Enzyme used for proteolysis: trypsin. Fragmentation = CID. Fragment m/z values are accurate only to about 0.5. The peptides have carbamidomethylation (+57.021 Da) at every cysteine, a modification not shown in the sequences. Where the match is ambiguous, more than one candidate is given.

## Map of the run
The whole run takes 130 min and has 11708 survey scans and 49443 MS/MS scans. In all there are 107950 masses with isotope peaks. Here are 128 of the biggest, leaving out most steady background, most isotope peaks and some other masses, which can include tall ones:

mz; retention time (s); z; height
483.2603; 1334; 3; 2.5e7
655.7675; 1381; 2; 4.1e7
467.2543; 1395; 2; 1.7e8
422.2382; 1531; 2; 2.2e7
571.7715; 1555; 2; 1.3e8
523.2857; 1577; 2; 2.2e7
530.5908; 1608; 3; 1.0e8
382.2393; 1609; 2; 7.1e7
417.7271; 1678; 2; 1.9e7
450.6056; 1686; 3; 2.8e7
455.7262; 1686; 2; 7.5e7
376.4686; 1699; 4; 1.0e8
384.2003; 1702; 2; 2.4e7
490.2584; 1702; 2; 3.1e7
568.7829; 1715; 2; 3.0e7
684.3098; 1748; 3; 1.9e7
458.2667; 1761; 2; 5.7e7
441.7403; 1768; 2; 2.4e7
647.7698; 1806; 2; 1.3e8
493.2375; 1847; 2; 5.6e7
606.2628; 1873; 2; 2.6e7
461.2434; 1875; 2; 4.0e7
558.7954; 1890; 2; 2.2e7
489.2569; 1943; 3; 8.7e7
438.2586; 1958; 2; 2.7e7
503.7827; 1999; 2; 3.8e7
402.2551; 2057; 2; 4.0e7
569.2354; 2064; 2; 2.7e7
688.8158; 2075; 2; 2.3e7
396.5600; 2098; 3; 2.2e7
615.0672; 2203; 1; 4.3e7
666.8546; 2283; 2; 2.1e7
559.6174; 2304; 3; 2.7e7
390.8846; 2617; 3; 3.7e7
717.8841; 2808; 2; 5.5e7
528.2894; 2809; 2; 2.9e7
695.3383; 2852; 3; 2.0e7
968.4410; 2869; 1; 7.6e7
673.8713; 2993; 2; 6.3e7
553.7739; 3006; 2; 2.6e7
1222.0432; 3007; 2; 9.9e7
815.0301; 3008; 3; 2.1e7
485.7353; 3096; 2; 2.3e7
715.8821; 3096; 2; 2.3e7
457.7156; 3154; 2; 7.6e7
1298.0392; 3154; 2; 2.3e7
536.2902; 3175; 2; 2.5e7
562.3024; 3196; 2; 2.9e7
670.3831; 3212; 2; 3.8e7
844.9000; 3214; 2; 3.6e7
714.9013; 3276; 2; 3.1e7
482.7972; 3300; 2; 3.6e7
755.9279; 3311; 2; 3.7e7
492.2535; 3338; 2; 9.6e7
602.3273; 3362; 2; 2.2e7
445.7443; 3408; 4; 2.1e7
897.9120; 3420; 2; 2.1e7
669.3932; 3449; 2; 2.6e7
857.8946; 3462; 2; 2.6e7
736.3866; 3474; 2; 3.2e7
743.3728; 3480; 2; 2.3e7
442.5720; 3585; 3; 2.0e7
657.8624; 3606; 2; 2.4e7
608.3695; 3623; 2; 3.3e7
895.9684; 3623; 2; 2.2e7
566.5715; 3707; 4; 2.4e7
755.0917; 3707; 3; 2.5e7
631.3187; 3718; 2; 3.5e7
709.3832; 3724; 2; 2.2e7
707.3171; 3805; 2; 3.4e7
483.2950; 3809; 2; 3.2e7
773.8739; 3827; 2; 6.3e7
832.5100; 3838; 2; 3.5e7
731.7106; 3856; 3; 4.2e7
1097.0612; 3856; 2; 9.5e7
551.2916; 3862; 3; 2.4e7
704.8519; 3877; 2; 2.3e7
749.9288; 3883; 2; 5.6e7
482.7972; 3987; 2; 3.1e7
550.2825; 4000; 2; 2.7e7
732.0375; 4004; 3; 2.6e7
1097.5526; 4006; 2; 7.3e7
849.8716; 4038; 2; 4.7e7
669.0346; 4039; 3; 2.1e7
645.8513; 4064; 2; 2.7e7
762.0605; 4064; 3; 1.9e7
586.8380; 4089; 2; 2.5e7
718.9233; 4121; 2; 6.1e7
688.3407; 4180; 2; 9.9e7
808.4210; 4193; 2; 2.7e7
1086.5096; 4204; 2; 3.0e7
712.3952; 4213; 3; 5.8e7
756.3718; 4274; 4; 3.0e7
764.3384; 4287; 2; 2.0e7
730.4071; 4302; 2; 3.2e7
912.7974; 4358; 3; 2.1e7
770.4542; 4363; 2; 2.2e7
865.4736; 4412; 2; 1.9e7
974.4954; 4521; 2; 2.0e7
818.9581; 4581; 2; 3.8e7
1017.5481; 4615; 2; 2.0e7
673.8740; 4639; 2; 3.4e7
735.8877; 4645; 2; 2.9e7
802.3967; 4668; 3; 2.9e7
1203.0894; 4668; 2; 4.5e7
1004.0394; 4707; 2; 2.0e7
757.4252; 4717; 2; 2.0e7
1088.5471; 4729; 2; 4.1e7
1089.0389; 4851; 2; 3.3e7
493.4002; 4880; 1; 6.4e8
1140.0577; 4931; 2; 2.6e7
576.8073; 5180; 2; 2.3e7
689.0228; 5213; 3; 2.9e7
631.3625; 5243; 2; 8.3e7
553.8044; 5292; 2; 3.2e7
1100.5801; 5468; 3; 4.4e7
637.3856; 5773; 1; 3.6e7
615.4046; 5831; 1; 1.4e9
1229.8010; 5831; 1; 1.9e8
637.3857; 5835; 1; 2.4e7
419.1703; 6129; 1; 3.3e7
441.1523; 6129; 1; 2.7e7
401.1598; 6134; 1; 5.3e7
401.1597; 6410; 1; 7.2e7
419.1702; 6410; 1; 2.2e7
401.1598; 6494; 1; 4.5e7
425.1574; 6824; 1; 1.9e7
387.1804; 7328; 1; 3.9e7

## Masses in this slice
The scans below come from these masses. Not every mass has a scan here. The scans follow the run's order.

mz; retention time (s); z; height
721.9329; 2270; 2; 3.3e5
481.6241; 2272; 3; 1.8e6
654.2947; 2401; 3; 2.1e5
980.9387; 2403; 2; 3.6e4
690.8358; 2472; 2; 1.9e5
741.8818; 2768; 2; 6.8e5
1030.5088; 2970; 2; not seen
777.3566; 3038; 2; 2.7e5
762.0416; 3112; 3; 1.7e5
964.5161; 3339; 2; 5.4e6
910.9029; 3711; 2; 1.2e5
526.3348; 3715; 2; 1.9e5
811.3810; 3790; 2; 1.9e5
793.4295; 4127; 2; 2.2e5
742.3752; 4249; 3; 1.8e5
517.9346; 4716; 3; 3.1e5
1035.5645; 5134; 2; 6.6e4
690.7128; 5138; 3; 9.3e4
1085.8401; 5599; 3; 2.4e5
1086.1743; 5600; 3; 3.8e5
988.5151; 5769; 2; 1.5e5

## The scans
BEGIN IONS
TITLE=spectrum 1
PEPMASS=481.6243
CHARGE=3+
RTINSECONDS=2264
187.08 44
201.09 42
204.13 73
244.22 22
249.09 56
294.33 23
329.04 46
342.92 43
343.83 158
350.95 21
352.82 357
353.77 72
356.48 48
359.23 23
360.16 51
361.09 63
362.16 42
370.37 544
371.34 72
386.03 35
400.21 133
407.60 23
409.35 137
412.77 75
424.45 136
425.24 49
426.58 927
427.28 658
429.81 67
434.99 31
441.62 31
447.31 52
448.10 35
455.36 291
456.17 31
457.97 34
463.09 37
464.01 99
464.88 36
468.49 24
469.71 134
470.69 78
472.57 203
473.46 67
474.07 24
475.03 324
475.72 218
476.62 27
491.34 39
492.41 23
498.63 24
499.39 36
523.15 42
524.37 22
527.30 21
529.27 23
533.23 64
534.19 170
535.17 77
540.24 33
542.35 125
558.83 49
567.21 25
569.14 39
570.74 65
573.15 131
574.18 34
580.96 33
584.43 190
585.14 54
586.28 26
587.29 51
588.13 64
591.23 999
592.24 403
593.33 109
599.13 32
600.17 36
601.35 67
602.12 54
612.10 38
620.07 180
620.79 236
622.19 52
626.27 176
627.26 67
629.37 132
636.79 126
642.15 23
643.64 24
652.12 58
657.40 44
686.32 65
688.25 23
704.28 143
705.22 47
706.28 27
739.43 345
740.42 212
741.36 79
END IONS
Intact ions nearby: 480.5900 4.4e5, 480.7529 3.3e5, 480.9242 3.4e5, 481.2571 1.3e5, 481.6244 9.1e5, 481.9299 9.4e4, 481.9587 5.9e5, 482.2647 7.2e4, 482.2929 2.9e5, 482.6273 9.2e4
Likeliest peptide: SIKPTVLIGSSGVGK, near certain, 99%
Fragment annotation: [(201.09, "b(2)"), (204.13, "y(2)"), (352.82, "y(8) 2+"), (360.16, "y(4)"), (370.37, "b(7) 2+"), (400.21, "y(9)-H2O 2+"), (409.35, "y(9) 2+"), (426.58, "b(8) 2+"), (455.36, "b(9) 2+"), (475.72, "precursor-H2O 3+"), (527.30, "b(5)"), (534.19, "y(6)"), (535.17, "y(6) isotope"), (542.35, "b(11) 2+"), (591.23, "y(7)"), (592.24, "y(7) isotope"), (620.79, "b(13) 2+"), (626.27, "b(6)"), (627.26, "b(6) isotope"), (704.28, "y(8)"), (705.22, "y(8) isotope"), (739.43, "b(7)"), (740.42, "b(7) isotope")]

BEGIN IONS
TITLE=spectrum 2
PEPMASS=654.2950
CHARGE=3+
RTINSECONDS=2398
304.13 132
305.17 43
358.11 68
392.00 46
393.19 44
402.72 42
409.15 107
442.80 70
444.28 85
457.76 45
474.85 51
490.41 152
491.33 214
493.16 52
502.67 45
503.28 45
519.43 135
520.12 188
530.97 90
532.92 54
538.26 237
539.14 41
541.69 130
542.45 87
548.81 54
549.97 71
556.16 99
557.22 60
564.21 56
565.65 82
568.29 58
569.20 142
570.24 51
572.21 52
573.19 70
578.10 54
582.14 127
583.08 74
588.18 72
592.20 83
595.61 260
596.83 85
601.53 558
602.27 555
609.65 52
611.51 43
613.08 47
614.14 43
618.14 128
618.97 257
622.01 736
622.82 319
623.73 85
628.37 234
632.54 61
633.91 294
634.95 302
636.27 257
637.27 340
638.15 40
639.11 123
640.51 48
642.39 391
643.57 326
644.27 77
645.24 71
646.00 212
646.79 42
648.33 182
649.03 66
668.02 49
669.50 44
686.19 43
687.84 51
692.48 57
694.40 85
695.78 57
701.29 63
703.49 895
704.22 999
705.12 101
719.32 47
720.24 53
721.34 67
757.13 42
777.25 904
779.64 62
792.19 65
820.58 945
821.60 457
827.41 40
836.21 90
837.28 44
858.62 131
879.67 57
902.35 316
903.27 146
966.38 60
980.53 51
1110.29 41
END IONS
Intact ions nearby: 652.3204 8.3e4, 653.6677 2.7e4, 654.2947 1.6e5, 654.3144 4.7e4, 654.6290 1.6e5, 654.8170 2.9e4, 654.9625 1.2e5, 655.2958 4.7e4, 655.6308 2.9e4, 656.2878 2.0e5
Likeliest peptide: GTYSFYCTPHQGAGMVGK, near certain, 99%
Fragment annotation: [(304.13, "b(3)-H2O"), (409.15, "b(4)"), (442.80, "y(9) 2+"), (491.33, "y(5) or y(10) 2+"), (538.26, "b(5)-H2O"), (539.14, "b(5)-H2O isotope"), (556.16, "b(5)"), (622.01, "y(12) 2+"), (648.33, "precursor-H2O 3+"), (701.29, "b(6)-H2O"), (703.49, "y(13) 2+"), (719.32, "b(6)"), (777.25, "y(14) 2+"), (820.58, "y(15) 2+"), (902.35, "y(16) 2+"), (980.53, "b(8)")]

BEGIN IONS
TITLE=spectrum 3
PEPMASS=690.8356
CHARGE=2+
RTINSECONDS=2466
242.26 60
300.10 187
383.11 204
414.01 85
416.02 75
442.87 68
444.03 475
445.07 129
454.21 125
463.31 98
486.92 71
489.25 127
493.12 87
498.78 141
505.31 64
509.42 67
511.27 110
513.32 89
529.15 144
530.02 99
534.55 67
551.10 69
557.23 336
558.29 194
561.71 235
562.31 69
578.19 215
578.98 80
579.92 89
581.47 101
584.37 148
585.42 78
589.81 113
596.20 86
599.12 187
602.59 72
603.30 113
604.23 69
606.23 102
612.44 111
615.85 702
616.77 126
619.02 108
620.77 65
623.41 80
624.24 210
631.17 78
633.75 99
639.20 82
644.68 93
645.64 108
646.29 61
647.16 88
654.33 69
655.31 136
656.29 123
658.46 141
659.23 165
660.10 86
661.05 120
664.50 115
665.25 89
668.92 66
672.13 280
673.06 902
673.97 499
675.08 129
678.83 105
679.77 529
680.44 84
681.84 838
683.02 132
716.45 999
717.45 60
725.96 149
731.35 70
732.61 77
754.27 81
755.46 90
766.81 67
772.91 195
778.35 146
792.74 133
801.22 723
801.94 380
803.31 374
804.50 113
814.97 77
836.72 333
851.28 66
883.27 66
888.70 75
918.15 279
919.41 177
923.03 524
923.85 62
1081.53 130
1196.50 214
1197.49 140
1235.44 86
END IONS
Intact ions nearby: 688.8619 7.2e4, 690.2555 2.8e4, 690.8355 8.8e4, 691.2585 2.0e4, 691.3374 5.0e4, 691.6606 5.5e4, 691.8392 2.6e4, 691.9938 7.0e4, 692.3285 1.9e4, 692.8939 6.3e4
Likeliest peptide: ALDYDSLNENVK, near certain, 99%
Fragment annotation: [(300.10, "b(3)"), (463.31, "b(4)"), (489.25, "y(4)"), (578.19, "b(5)"), (603.30, "y(5)"), (646.29, "y(11)-H2O 2+"), (647.16, "b(6)-H2O"), (655.31, "y(11) 2+"), (681.84, "precursor-H2O 2+"), (716.45, "y(6)"), (717.45, "y(6) isotope"), (778.35, "b(7)"), (803.31, "y(7)"), (804.50, "y(7) isotope"), (1081.53, "y(9)"), (1196.50, "y(10)"), (1197.49, "y(10) isotope")]

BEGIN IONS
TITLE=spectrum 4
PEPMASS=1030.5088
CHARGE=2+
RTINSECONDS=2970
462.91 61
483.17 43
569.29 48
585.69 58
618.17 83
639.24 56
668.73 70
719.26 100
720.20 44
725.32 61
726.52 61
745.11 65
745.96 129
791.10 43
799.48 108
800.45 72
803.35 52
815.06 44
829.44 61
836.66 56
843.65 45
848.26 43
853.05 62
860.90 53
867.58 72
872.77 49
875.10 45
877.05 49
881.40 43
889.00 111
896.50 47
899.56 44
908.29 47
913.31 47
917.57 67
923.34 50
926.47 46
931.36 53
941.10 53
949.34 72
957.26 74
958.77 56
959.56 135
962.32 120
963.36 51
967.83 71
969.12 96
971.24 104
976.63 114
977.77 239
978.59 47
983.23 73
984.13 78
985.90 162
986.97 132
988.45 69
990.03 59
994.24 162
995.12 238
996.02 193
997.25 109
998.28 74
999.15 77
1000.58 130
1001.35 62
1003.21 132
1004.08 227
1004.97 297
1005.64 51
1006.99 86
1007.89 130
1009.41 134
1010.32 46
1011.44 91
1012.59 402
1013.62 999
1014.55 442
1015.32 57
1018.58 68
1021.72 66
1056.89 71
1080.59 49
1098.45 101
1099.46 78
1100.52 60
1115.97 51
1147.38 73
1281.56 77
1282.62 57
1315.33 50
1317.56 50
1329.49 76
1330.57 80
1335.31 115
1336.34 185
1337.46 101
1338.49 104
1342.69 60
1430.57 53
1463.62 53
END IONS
Likeliest peptide: ILTAVVQGMNANETNN[+0.9840]DVR, long shot, 35% / ILTAVVQGMNANETN[+0.9840]NDVR, long shot, 35%
Fragment annotation (top candidate): [(618.17, "y(5)"), (719.26, "y(6)"), (720.20, "y(6) isotope"), (725.32, "b(7)"), (848.26, "y(7)"), (896.50, "b(9)-NH3"), (962.32, "y(8)"), (963.36, "y(8) isotope"), (1009.41, "b(10)-H2O"), (1010.32, "b(10)-H2O isotope"), (1080.59, "b(11)-H2O"), (1098.45, "b(11)"), (1099.46, "b(11) isotope"), (1317.56, "y(12)-H2O"), (1335.31, "y(12)"), (1463.62, "y(13)")]

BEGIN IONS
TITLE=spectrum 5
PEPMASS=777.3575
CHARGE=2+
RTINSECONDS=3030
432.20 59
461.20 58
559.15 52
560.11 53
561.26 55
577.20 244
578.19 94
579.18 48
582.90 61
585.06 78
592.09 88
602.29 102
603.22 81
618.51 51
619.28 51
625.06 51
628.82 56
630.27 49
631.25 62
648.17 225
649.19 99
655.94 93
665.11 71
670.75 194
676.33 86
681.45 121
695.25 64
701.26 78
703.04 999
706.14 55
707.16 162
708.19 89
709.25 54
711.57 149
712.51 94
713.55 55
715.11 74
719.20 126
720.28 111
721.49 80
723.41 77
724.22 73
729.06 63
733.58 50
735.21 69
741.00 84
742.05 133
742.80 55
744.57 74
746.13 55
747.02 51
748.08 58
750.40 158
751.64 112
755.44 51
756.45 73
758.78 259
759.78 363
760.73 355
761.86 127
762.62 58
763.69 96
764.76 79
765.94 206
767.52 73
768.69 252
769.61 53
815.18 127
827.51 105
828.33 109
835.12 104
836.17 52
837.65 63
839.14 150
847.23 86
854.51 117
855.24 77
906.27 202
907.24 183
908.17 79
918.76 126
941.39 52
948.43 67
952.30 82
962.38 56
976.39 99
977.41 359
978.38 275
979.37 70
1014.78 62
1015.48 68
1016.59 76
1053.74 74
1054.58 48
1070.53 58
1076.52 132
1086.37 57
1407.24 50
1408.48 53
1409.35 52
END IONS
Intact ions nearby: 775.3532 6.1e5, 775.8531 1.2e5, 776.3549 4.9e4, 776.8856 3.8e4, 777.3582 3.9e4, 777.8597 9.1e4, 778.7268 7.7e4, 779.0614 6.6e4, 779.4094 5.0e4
Likeliest peptide: SDFQVAAQN[+0.9840]CWVK, very likely, 95%
Fragment annotation: [(432.20, "y(3)"), (461.20, "b(4)-NH3"), (559.15, "b(5)-H2O"), (560.11, "b(5)-NH3"), (577.20, "b(5)"), (578.19, "b(5) isotope"), (592.09, "y(4)"), (630.27, "b(6)-H2O"), (631.25, "b(6)-NH3"), (648.17, "b(6)"), (649.19, "b(6) isotope"), (676.33, "y(11) 2+"), (701.26, "b(7)-H2O"), (707.16, "y(5)"), (708.19, "y(5) isotope"), (719.20, "b(7)"), (835.12, "y(6)"), (836.17, "y(6) isotope"), (847.23, "b(8)"), (906.27, "y(7)"), (962.38, "b(9)"), (977.41, "y(8)"), (978.38, "y(8) isotope"), (1076.52, "y(9)")]

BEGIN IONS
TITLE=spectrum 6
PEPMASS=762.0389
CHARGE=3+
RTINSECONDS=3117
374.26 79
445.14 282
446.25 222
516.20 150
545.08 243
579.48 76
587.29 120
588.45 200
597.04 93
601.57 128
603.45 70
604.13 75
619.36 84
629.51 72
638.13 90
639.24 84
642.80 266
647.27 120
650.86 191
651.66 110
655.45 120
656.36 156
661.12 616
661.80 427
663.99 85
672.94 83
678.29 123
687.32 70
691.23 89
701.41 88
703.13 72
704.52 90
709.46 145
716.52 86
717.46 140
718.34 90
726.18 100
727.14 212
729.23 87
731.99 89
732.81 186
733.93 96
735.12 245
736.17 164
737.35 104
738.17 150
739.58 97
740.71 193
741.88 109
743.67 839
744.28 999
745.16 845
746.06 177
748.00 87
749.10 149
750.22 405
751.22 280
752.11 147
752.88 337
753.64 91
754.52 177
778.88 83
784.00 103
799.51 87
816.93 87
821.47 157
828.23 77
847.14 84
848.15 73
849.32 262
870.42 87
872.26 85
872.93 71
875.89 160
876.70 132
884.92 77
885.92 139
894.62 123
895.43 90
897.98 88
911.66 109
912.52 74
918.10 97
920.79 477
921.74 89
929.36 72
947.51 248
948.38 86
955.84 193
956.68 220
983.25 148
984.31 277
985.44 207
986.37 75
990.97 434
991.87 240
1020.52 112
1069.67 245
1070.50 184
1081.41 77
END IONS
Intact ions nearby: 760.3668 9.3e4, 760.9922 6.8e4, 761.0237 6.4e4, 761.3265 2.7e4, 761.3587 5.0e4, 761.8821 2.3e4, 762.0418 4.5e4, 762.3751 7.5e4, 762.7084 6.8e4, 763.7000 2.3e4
Likeliest peptide: YMHGAATSPEVGVYAYAAAQVK, near certain, 98%
Fragment annotation: [(374.26, "y(3)"), (445.14, "y(4)"), (516.20, "y(5)"), (587.29, "y(6)"), (650.86, "b(13) 2+"), (750.22, "y(7)"), (821.47, "y(8)"), (849.32, "b(16) 2+"), (884.92, "b(17) 2+"), (920.79, "b(18) 2+"), (955.84, "b(19) 2+"), (984.31, "y(9)"), (985.44, "y(9) isotope")]

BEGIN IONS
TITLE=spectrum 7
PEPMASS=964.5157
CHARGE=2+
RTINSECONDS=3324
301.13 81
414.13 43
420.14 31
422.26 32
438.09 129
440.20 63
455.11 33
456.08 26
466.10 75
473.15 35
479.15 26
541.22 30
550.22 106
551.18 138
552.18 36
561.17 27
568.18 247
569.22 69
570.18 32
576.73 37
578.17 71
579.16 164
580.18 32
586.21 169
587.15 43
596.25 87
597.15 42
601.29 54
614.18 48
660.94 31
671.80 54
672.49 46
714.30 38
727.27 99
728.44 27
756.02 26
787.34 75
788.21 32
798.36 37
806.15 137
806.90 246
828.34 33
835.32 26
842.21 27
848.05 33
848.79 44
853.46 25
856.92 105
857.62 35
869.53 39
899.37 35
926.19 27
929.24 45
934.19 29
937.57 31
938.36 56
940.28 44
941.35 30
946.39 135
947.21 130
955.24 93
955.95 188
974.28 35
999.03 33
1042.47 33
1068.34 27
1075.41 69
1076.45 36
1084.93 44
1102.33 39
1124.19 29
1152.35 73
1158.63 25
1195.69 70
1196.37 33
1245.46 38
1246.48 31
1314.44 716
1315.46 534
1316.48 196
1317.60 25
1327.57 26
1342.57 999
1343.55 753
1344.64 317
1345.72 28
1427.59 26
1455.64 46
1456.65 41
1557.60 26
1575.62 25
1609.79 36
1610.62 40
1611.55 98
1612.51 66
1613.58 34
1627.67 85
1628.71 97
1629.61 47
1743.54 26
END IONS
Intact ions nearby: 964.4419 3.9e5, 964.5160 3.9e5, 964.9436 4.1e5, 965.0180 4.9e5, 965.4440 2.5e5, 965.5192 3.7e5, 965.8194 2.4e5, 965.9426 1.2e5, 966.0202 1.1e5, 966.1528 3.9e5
Likeliest peptide: QTAATIPGLNYGNAAALPGK, very likely, 90%
Fragment annotation: [(301.13, "y(3) or b(3)"), (414.13, "y(4)"), (455.11, "b(5)-H2O"), (473.15, "b(5)"), (568.18, "b(6)-H2O"), (586.21, "b(6)"), (587.15, "b(6) isotope"), (798.36, "y(9)"), (835.32, "b(9)-H2O"), (853.46, "b(9)"), (955.24, "precursor-H2O 2+"), (1075.41, "y(11)"), (1076.45, "y(11) isotope"), (1245.46, "y(13)"), (1246.48, "y(13) isotope"), (1342.57, "y(14)"), (1343.55, "y(14) isotope"), (1455.64, "y(15)"), (1456.65, "y(15) isotope"), (1627.67, "b(17) or y(17)")]

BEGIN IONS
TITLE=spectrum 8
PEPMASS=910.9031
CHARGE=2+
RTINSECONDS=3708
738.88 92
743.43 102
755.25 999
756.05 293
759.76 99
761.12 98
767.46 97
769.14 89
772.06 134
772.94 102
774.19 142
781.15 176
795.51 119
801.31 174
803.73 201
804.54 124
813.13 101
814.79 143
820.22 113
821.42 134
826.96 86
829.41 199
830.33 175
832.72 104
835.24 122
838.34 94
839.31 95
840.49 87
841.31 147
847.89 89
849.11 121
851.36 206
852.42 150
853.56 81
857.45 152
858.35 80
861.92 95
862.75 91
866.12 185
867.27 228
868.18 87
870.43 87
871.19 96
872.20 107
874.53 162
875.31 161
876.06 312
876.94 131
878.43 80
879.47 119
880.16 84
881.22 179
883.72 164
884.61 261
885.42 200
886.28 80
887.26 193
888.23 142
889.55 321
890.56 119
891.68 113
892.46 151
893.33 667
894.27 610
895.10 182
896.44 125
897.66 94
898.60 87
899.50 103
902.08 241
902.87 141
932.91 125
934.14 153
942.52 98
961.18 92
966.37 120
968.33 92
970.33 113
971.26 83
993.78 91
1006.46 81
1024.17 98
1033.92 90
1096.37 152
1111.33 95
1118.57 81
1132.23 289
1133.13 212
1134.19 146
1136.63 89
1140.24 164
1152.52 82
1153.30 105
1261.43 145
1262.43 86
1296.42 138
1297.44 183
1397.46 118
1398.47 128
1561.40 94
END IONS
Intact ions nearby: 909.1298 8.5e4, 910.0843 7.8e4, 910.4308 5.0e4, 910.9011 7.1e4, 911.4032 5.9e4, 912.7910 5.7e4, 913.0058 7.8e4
Likeliest peptide: YPYTGSWDCAMQTLK, very likely, 90%
Fragment annotation: [(851.36, "y(7)"), (902.08, "precursor-H2O 2+"), (966.37, "y(8)"), (970.33, "b(8)"), (971.26, "b(8) isotope"), (1152.52, "y(9)")]

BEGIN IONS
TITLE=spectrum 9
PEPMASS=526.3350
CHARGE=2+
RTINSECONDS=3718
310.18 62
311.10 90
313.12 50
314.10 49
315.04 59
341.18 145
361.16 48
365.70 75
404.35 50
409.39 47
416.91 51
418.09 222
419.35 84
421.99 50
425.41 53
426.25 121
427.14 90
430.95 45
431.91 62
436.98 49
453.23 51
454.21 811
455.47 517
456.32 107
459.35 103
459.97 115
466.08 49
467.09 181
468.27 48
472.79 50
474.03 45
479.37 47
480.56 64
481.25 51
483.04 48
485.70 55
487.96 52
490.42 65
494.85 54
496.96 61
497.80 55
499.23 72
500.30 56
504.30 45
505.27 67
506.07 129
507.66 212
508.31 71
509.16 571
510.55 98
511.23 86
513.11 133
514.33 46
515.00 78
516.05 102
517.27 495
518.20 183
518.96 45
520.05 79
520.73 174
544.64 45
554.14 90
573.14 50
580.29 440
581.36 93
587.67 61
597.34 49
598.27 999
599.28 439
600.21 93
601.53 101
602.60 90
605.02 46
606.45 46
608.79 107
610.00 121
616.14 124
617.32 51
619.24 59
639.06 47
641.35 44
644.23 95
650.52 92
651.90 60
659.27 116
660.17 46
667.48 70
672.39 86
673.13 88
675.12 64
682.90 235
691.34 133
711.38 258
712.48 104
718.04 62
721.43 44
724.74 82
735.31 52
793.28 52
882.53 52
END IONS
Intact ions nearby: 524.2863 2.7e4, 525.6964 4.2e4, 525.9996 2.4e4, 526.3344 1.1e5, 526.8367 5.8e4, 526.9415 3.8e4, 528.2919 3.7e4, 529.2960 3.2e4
Likeliest peptide: GLGLIPGIVGR, very likely, 95%
Fragment annotation: [(341.18, "b(4)"), (426.25, "y(4)-H2O or a(5)"), (454.21, "b(5)"), (517.27, "precursor-H2O 2+"), (598.27, "y(6)"), (599.28, "y(6) isotope"), (711.38, "y(7)"), (712.48, "y(7) isotope"), (721.43, "b(8)")]

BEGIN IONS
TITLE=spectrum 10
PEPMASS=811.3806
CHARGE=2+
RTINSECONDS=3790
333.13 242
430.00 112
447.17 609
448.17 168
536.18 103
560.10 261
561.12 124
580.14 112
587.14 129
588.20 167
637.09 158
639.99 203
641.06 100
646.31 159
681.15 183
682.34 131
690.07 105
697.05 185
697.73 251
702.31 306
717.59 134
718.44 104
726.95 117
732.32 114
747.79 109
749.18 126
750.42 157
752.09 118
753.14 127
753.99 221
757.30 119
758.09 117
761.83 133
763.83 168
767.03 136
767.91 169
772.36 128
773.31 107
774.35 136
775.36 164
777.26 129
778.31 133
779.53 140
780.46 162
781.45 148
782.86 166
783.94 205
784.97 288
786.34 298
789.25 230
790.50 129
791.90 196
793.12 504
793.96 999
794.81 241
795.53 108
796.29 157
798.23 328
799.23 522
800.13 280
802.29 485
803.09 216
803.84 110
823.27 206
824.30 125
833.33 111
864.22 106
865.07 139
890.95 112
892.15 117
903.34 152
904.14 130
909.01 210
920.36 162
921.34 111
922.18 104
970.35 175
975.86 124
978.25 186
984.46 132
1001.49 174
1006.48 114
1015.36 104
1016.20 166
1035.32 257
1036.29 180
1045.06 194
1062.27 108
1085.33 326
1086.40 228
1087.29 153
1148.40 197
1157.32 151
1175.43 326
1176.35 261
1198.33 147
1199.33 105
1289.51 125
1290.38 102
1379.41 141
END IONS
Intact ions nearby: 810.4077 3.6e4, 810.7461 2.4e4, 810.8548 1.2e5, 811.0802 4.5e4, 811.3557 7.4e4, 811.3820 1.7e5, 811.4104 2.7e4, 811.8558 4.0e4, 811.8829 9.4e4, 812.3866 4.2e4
Likeliest peptide: NETELDSCLLNWK, near certain, 99%
Fragment annotation: [(333.13, "y(2)"), (447.17, "y(3)"), (448.17, "y(3) isotope"), (560.10, "y(4)"), (561.12, "y(4) isotope"), (587.14, "b(5)"), (702.31, "b(6)"), (789.25, "b(7)"), (802.29, "precursor-H2O 2+"), (833.33, "y(6)"), (903.34, "y(7)-NH3"), (920.36, "y(7)"), (921.34, "y(7) isotope"), (1175.43, "b(10)"), (1176.35, "b(10) isotope"), (1289.51, "b(11)"), (1290.38, "b(11) isotope")]

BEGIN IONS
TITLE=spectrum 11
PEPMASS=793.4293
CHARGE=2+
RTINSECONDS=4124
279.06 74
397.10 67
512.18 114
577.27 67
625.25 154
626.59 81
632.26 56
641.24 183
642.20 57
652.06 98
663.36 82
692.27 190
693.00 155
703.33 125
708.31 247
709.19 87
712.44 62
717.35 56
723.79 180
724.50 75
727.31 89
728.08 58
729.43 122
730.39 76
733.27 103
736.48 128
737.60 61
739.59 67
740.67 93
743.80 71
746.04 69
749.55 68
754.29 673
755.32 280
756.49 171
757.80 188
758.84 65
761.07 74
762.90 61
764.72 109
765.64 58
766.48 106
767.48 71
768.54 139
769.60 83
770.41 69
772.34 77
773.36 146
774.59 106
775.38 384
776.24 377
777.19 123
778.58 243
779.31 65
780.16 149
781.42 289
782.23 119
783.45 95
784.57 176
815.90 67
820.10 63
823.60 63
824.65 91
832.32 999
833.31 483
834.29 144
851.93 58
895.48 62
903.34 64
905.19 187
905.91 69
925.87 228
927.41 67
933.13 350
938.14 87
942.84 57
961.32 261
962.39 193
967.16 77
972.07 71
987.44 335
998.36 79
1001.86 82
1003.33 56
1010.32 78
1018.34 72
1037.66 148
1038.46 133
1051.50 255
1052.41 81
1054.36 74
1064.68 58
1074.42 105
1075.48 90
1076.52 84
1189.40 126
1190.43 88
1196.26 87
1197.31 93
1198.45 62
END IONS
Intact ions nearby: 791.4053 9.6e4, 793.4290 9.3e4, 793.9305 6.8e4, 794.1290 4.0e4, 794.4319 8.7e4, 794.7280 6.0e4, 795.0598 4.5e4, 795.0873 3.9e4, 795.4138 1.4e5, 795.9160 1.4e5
Likeliest peptide: AVLIDLEPGTMDALK, near certain, 99%
Fragment annotation: [(397.10, "b(4)"), (512.18, "b(5)"), (577.27, "y(5)"), (625.25, "b(6)"), (708.31, "y(13) 2+"), (717.35, "y(7)-H2O"), (754.29, "b(7)"), (755.32, "b(7) isotope"), (757.80, "y(14) 2+"), (784.57, "precursor-H2O 2+"), (832.32, "y(8)"), (833.31, "y(8) isotope"), (961.32, "y(9)"), (962.39, "y(9) isotope"), (1074.42, "y(10)"), (1075.48, "y(10) isotope"), (1189.40, "y(11)"), (1190.43, "y(11) isotope")]

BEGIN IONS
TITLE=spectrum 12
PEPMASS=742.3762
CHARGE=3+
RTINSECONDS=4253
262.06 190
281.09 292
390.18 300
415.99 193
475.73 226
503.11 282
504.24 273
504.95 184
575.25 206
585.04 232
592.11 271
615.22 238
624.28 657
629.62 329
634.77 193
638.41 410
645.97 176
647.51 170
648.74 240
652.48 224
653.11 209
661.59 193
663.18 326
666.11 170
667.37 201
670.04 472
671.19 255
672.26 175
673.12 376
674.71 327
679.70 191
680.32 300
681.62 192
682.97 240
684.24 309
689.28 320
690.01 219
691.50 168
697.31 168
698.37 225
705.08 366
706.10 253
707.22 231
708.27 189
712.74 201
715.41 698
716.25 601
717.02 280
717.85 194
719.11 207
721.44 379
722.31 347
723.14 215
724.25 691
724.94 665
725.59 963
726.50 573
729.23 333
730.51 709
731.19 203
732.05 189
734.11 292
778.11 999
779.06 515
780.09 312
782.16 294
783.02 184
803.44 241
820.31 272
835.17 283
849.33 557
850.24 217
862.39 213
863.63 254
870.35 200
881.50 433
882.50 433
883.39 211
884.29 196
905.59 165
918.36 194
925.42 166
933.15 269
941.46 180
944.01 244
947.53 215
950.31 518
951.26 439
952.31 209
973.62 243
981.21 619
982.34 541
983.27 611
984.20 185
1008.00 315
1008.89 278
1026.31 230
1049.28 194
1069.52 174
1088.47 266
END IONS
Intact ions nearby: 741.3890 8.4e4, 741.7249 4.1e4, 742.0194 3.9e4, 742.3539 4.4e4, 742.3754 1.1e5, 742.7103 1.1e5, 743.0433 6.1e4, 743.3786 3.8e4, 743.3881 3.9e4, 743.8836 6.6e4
Likeliest peptide: YTLDVDLKDIVTADCLQSR, near certain, 99%
Fragment annotation: [(262.06, "y(2)"), (390.18, "y(3)"), (503.11, "y(4)"), (592.11, "b(5)"), (638.41, "b(11) 2+"), (663.18, "y(5)"), (689.28, "b(12) 2+ or b(6)-H2O"), (724.25, "b(13) 2+"), (778.11, "y(6)"), (779.06, "y(6) isotope"), (820.31, "b(7)"), (849.33, "y(7)"), (850.24, "y(7) isotope"), (918.36, "b(16) 2+"), (950.31, "y(8)"), (981.21, "y(17) 2+"), (1049.28, "y(9)")]

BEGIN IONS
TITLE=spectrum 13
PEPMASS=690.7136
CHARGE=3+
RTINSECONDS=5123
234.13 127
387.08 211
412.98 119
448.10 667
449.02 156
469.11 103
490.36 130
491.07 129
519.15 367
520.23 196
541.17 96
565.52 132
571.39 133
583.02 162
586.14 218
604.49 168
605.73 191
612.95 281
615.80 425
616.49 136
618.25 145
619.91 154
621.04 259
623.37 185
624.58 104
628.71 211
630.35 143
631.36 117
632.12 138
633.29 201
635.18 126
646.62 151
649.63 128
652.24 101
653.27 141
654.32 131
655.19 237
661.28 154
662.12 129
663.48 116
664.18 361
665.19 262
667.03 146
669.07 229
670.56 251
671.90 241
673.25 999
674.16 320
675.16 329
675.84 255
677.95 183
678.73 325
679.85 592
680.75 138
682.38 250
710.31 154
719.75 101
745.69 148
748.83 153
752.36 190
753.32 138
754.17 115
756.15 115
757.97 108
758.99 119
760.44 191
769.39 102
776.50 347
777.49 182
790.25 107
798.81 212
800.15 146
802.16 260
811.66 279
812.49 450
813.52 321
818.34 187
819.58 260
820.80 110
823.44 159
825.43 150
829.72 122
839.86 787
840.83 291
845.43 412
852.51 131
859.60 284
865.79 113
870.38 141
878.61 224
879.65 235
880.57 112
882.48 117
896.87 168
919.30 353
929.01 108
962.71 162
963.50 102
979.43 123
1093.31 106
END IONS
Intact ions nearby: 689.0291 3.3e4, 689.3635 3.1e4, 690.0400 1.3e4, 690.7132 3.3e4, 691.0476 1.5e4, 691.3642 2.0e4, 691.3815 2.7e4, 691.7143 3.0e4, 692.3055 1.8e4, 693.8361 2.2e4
Likeliest peptide: LAQGVLAVAGVGSEWLADVSK, very likely, 90%
Fragment annotation: [(234.13, "y(2)"), (448.10, "y(4)"), (449.02, "y(4) isotope"), (490.36, "b(11) 2+"), (519.15, "y(5) or b(12) 2+"), (653.27, "b(7)"), (752.36, "b(8)"), (776.50, "b(16) 2+"), (818.34, "y(7)"), (823.44, "b(9)"), (879.65, "y(18) 2+"), (919.30, "b(19) 2+"), (962.71, "b(20) 2+")]

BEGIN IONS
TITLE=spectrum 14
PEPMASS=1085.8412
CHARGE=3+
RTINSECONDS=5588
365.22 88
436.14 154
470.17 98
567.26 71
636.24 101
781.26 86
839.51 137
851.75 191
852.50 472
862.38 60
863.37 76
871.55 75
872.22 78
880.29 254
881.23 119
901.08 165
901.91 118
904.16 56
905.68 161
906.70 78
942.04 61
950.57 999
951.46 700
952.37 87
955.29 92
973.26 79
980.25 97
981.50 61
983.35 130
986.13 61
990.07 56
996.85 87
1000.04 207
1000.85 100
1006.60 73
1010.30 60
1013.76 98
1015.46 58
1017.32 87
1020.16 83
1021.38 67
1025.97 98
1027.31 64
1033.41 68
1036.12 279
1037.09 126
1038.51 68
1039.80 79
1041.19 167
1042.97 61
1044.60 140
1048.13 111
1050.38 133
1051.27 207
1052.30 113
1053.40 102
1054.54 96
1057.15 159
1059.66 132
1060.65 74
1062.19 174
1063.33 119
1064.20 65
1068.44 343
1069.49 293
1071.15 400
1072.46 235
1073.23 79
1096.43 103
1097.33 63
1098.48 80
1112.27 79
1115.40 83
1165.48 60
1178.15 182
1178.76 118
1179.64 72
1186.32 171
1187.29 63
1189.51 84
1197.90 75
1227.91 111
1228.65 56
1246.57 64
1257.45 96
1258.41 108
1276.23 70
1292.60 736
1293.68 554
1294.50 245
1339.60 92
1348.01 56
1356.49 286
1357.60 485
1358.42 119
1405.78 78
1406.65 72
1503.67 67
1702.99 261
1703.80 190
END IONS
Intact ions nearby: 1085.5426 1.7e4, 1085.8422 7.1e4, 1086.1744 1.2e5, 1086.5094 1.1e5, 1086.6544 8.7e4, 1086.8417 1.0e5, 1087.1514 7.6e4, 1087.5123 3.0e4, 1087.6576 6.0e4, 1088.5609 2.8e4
Likeliest peptide: EVEDSELVDVAAVSAGNNYEIGNMIAEAMSK, very likely, 90%
Fragment annotation: [(365.22, "y(3)"), (436.14, "y(4)"), (636.24, "y(6)"), (871.55, "y(16) 2+"), (880.29, "y(8)"), (881.23, "y(8) isotope"), (901.08, "b(8)"), (901.91, "b(8) isotope"), (950.57, "y(18) 2+"), (1000.04, "y(19) 2+"), (1033.41, "y(10)-H2O"), (1051.27, "y(10)"), (1052.30, "y(10) isotope"), (1071.15, "y(21) 2+"), (1115.40, "b(10)"), (1178.15, "y(23) 2+"), (1186.32, "b(11)"), (1187.29, "b(11) isotope"), (1227.91, "y(24) 2+"), (1257.45, "b(12)"), (1356.49, "b(13)")]

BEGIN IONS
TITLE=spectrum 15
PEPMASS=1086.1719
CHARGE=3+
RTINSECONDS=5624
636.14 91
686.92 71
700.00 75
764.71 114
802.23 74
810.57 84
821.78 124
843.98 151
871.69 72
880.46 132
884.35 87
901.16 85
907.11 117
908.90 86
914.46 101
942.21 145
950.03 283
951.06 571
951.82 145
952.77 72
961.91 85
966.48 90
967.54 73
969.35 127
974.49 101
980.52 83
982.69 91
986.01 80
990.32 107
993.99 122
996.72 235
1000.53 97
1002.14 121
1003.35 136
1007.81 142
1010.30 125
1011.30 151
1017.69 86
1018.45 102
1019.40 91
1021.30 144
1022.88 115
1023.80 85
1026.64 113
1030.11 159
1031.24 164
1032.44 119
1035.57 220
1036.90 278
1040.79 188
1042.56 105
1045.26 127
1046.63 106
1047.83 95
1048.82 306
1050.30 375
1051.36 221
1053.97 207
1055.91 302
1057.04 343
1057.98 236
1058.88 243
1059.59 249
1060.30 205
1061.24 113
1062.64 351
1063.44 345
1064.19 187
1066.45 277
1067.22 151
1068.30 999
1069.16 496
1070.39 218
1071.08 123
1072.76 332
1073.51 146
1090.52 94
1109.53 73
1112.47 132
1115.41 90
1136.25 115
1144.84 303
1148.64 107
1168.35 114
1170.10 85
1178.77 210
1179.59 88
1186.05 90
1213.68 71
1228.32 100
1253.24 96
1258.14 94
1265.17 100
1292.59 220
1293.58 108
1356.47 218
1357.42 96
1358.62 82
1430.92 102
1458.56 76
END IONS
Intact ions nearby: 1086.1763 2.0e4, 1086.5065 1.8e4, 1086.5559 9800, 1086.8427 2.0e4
Likeliest peptide: EVEDSELVDVAAVSAGN[+0.9840]NYEIGNMIAEAMSK, toss-up, 40% / EVEDSELVDVAAVSAGNN[+0.9840]YEIGNMIAEAMSK, long shot, 25% / EVEDSELVDVAAVSAGNNYEIGNMIAEAMSK via the M+1 peak, long shot, 15%
Fragment annotation (top candidate): [(636.14, "y(6)"), (802.23, "b(7)"), (871.69, "y(16) 2+"), (880.46, "y(8)"), (901.16, "b(18) 2+"), (951.06, "y(18) 2+"), (982.69, "b(19) 2+"), (1000.53, "y(19) 2+"), (1062.64, "y(21)-H2O 2+"), (1115.41, "b(10)"), (1178.77, "y(23) 2+"), (1228.32, "y(24) 2+")]

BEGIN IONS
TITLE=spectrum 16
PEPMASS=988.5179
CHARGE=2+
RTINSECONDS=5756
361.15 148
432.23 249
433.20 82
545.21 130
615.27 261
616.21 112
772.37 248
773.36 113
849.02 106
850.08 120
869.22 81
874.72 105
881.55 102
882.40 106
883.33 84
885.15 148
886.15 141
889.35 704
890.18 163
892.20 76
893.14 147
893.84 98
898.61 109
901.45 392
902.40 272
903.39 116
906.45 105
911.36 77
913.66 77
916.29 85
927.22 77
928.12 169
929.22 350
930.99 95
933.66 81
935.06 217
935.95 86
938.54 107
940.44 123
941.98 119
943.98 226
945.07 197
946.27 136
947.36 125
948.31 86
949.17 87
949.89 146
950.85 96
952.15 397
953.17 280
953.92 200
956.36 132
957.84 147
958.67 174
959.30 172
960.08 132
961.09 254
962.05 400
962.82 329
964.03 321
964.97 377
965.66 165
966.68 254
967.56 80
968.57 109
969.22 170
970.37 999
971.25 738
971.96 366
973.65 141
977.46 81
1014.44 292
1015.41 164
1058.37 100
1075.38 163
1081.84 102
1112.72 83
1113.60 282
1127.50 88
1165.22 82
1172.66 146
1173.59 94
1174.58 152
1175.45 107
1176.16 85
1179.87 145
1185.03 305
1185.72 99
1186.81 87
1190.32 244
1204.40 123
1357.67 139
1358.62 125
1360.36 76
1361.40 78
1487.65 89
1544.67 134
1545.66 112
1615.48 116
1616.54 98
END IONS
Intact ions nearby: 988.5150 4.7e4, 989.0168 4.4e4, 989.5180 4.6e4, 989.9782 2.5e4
Likeliest peptide: VNFEEDDLLENLLATIK, near certain, 99%
Fragment annotation: [(361.15, "b(3) or y(3)"), (432.23, "y(4)"), (433.20, "y(4) isotope"), (545.21, "y(5)"), (772.37, "y(7)"), (773.36, "y(7) isotope"), (901.45, "y(8)"), (902.40, "y(8) isotope"), (962.05, "b(8)"), (1014.44, "y(9)"), (1015.41, "y(9) isotope"), (1058.37, "b(9)-NH3"), (1075.38, "b(9)"), (1127.50, "y(10)"), (1204.40, "b(10)"), (1357.67, "y(12)"), (1358.62, "y(12) isotope"), (1544.67, "b(13)"), (1545.66, "b(13) isotope")]

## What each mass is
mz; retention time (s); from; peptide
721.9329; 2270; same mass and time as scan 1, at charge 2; SIKPTVLIGSSGVGK
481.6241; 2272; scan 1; SIKPTVLIGSSGVGK
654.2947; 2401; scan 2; GTYSFYCTPHQGAGMVGK
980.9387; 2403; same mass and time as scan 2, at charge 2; GTYSFYCTPHQGAGMVGK
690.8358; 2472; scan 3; ALDYDSLNENVK
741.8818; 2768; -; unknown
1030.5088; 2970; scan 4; ILTAVVQGMNANETNN[+0.9840]DVR (only a guess)
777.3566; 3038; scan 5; SDFQVAAQN[+0.9840]CWVK
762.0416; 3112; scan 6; YMHGAATSPEVGVYAYAAAQVK
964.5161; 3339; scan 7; QTAATIPGLNYGNAAALPGK
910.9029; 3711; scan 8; YPYTGSWDCAMQTLK
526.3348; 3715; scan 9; GLGLIPGIVGR
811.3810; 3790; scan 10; NETELDSCLLNWK
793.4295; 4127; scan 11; AVLIDLEPGTMDALK
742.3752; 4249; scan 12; YTLDVDLKDIVTADCLQSR
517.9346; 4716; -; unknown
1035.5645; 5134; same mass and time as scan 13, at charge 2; LAQGVLAVAGVGSEWLADVSK
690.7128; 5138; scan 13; LAQGVLAVAGVGSEWLADVSK
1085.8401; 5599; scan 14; EVEDSELVDVAAVSAGNNYEIGNMIAEAMSK
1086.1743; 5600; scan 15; EVEDSELVDVAAVSAGN[+0.9840]NYEIGNMIAEAMSK (only a guess)
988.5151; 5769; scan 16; VNFEEDDLLENLLATIK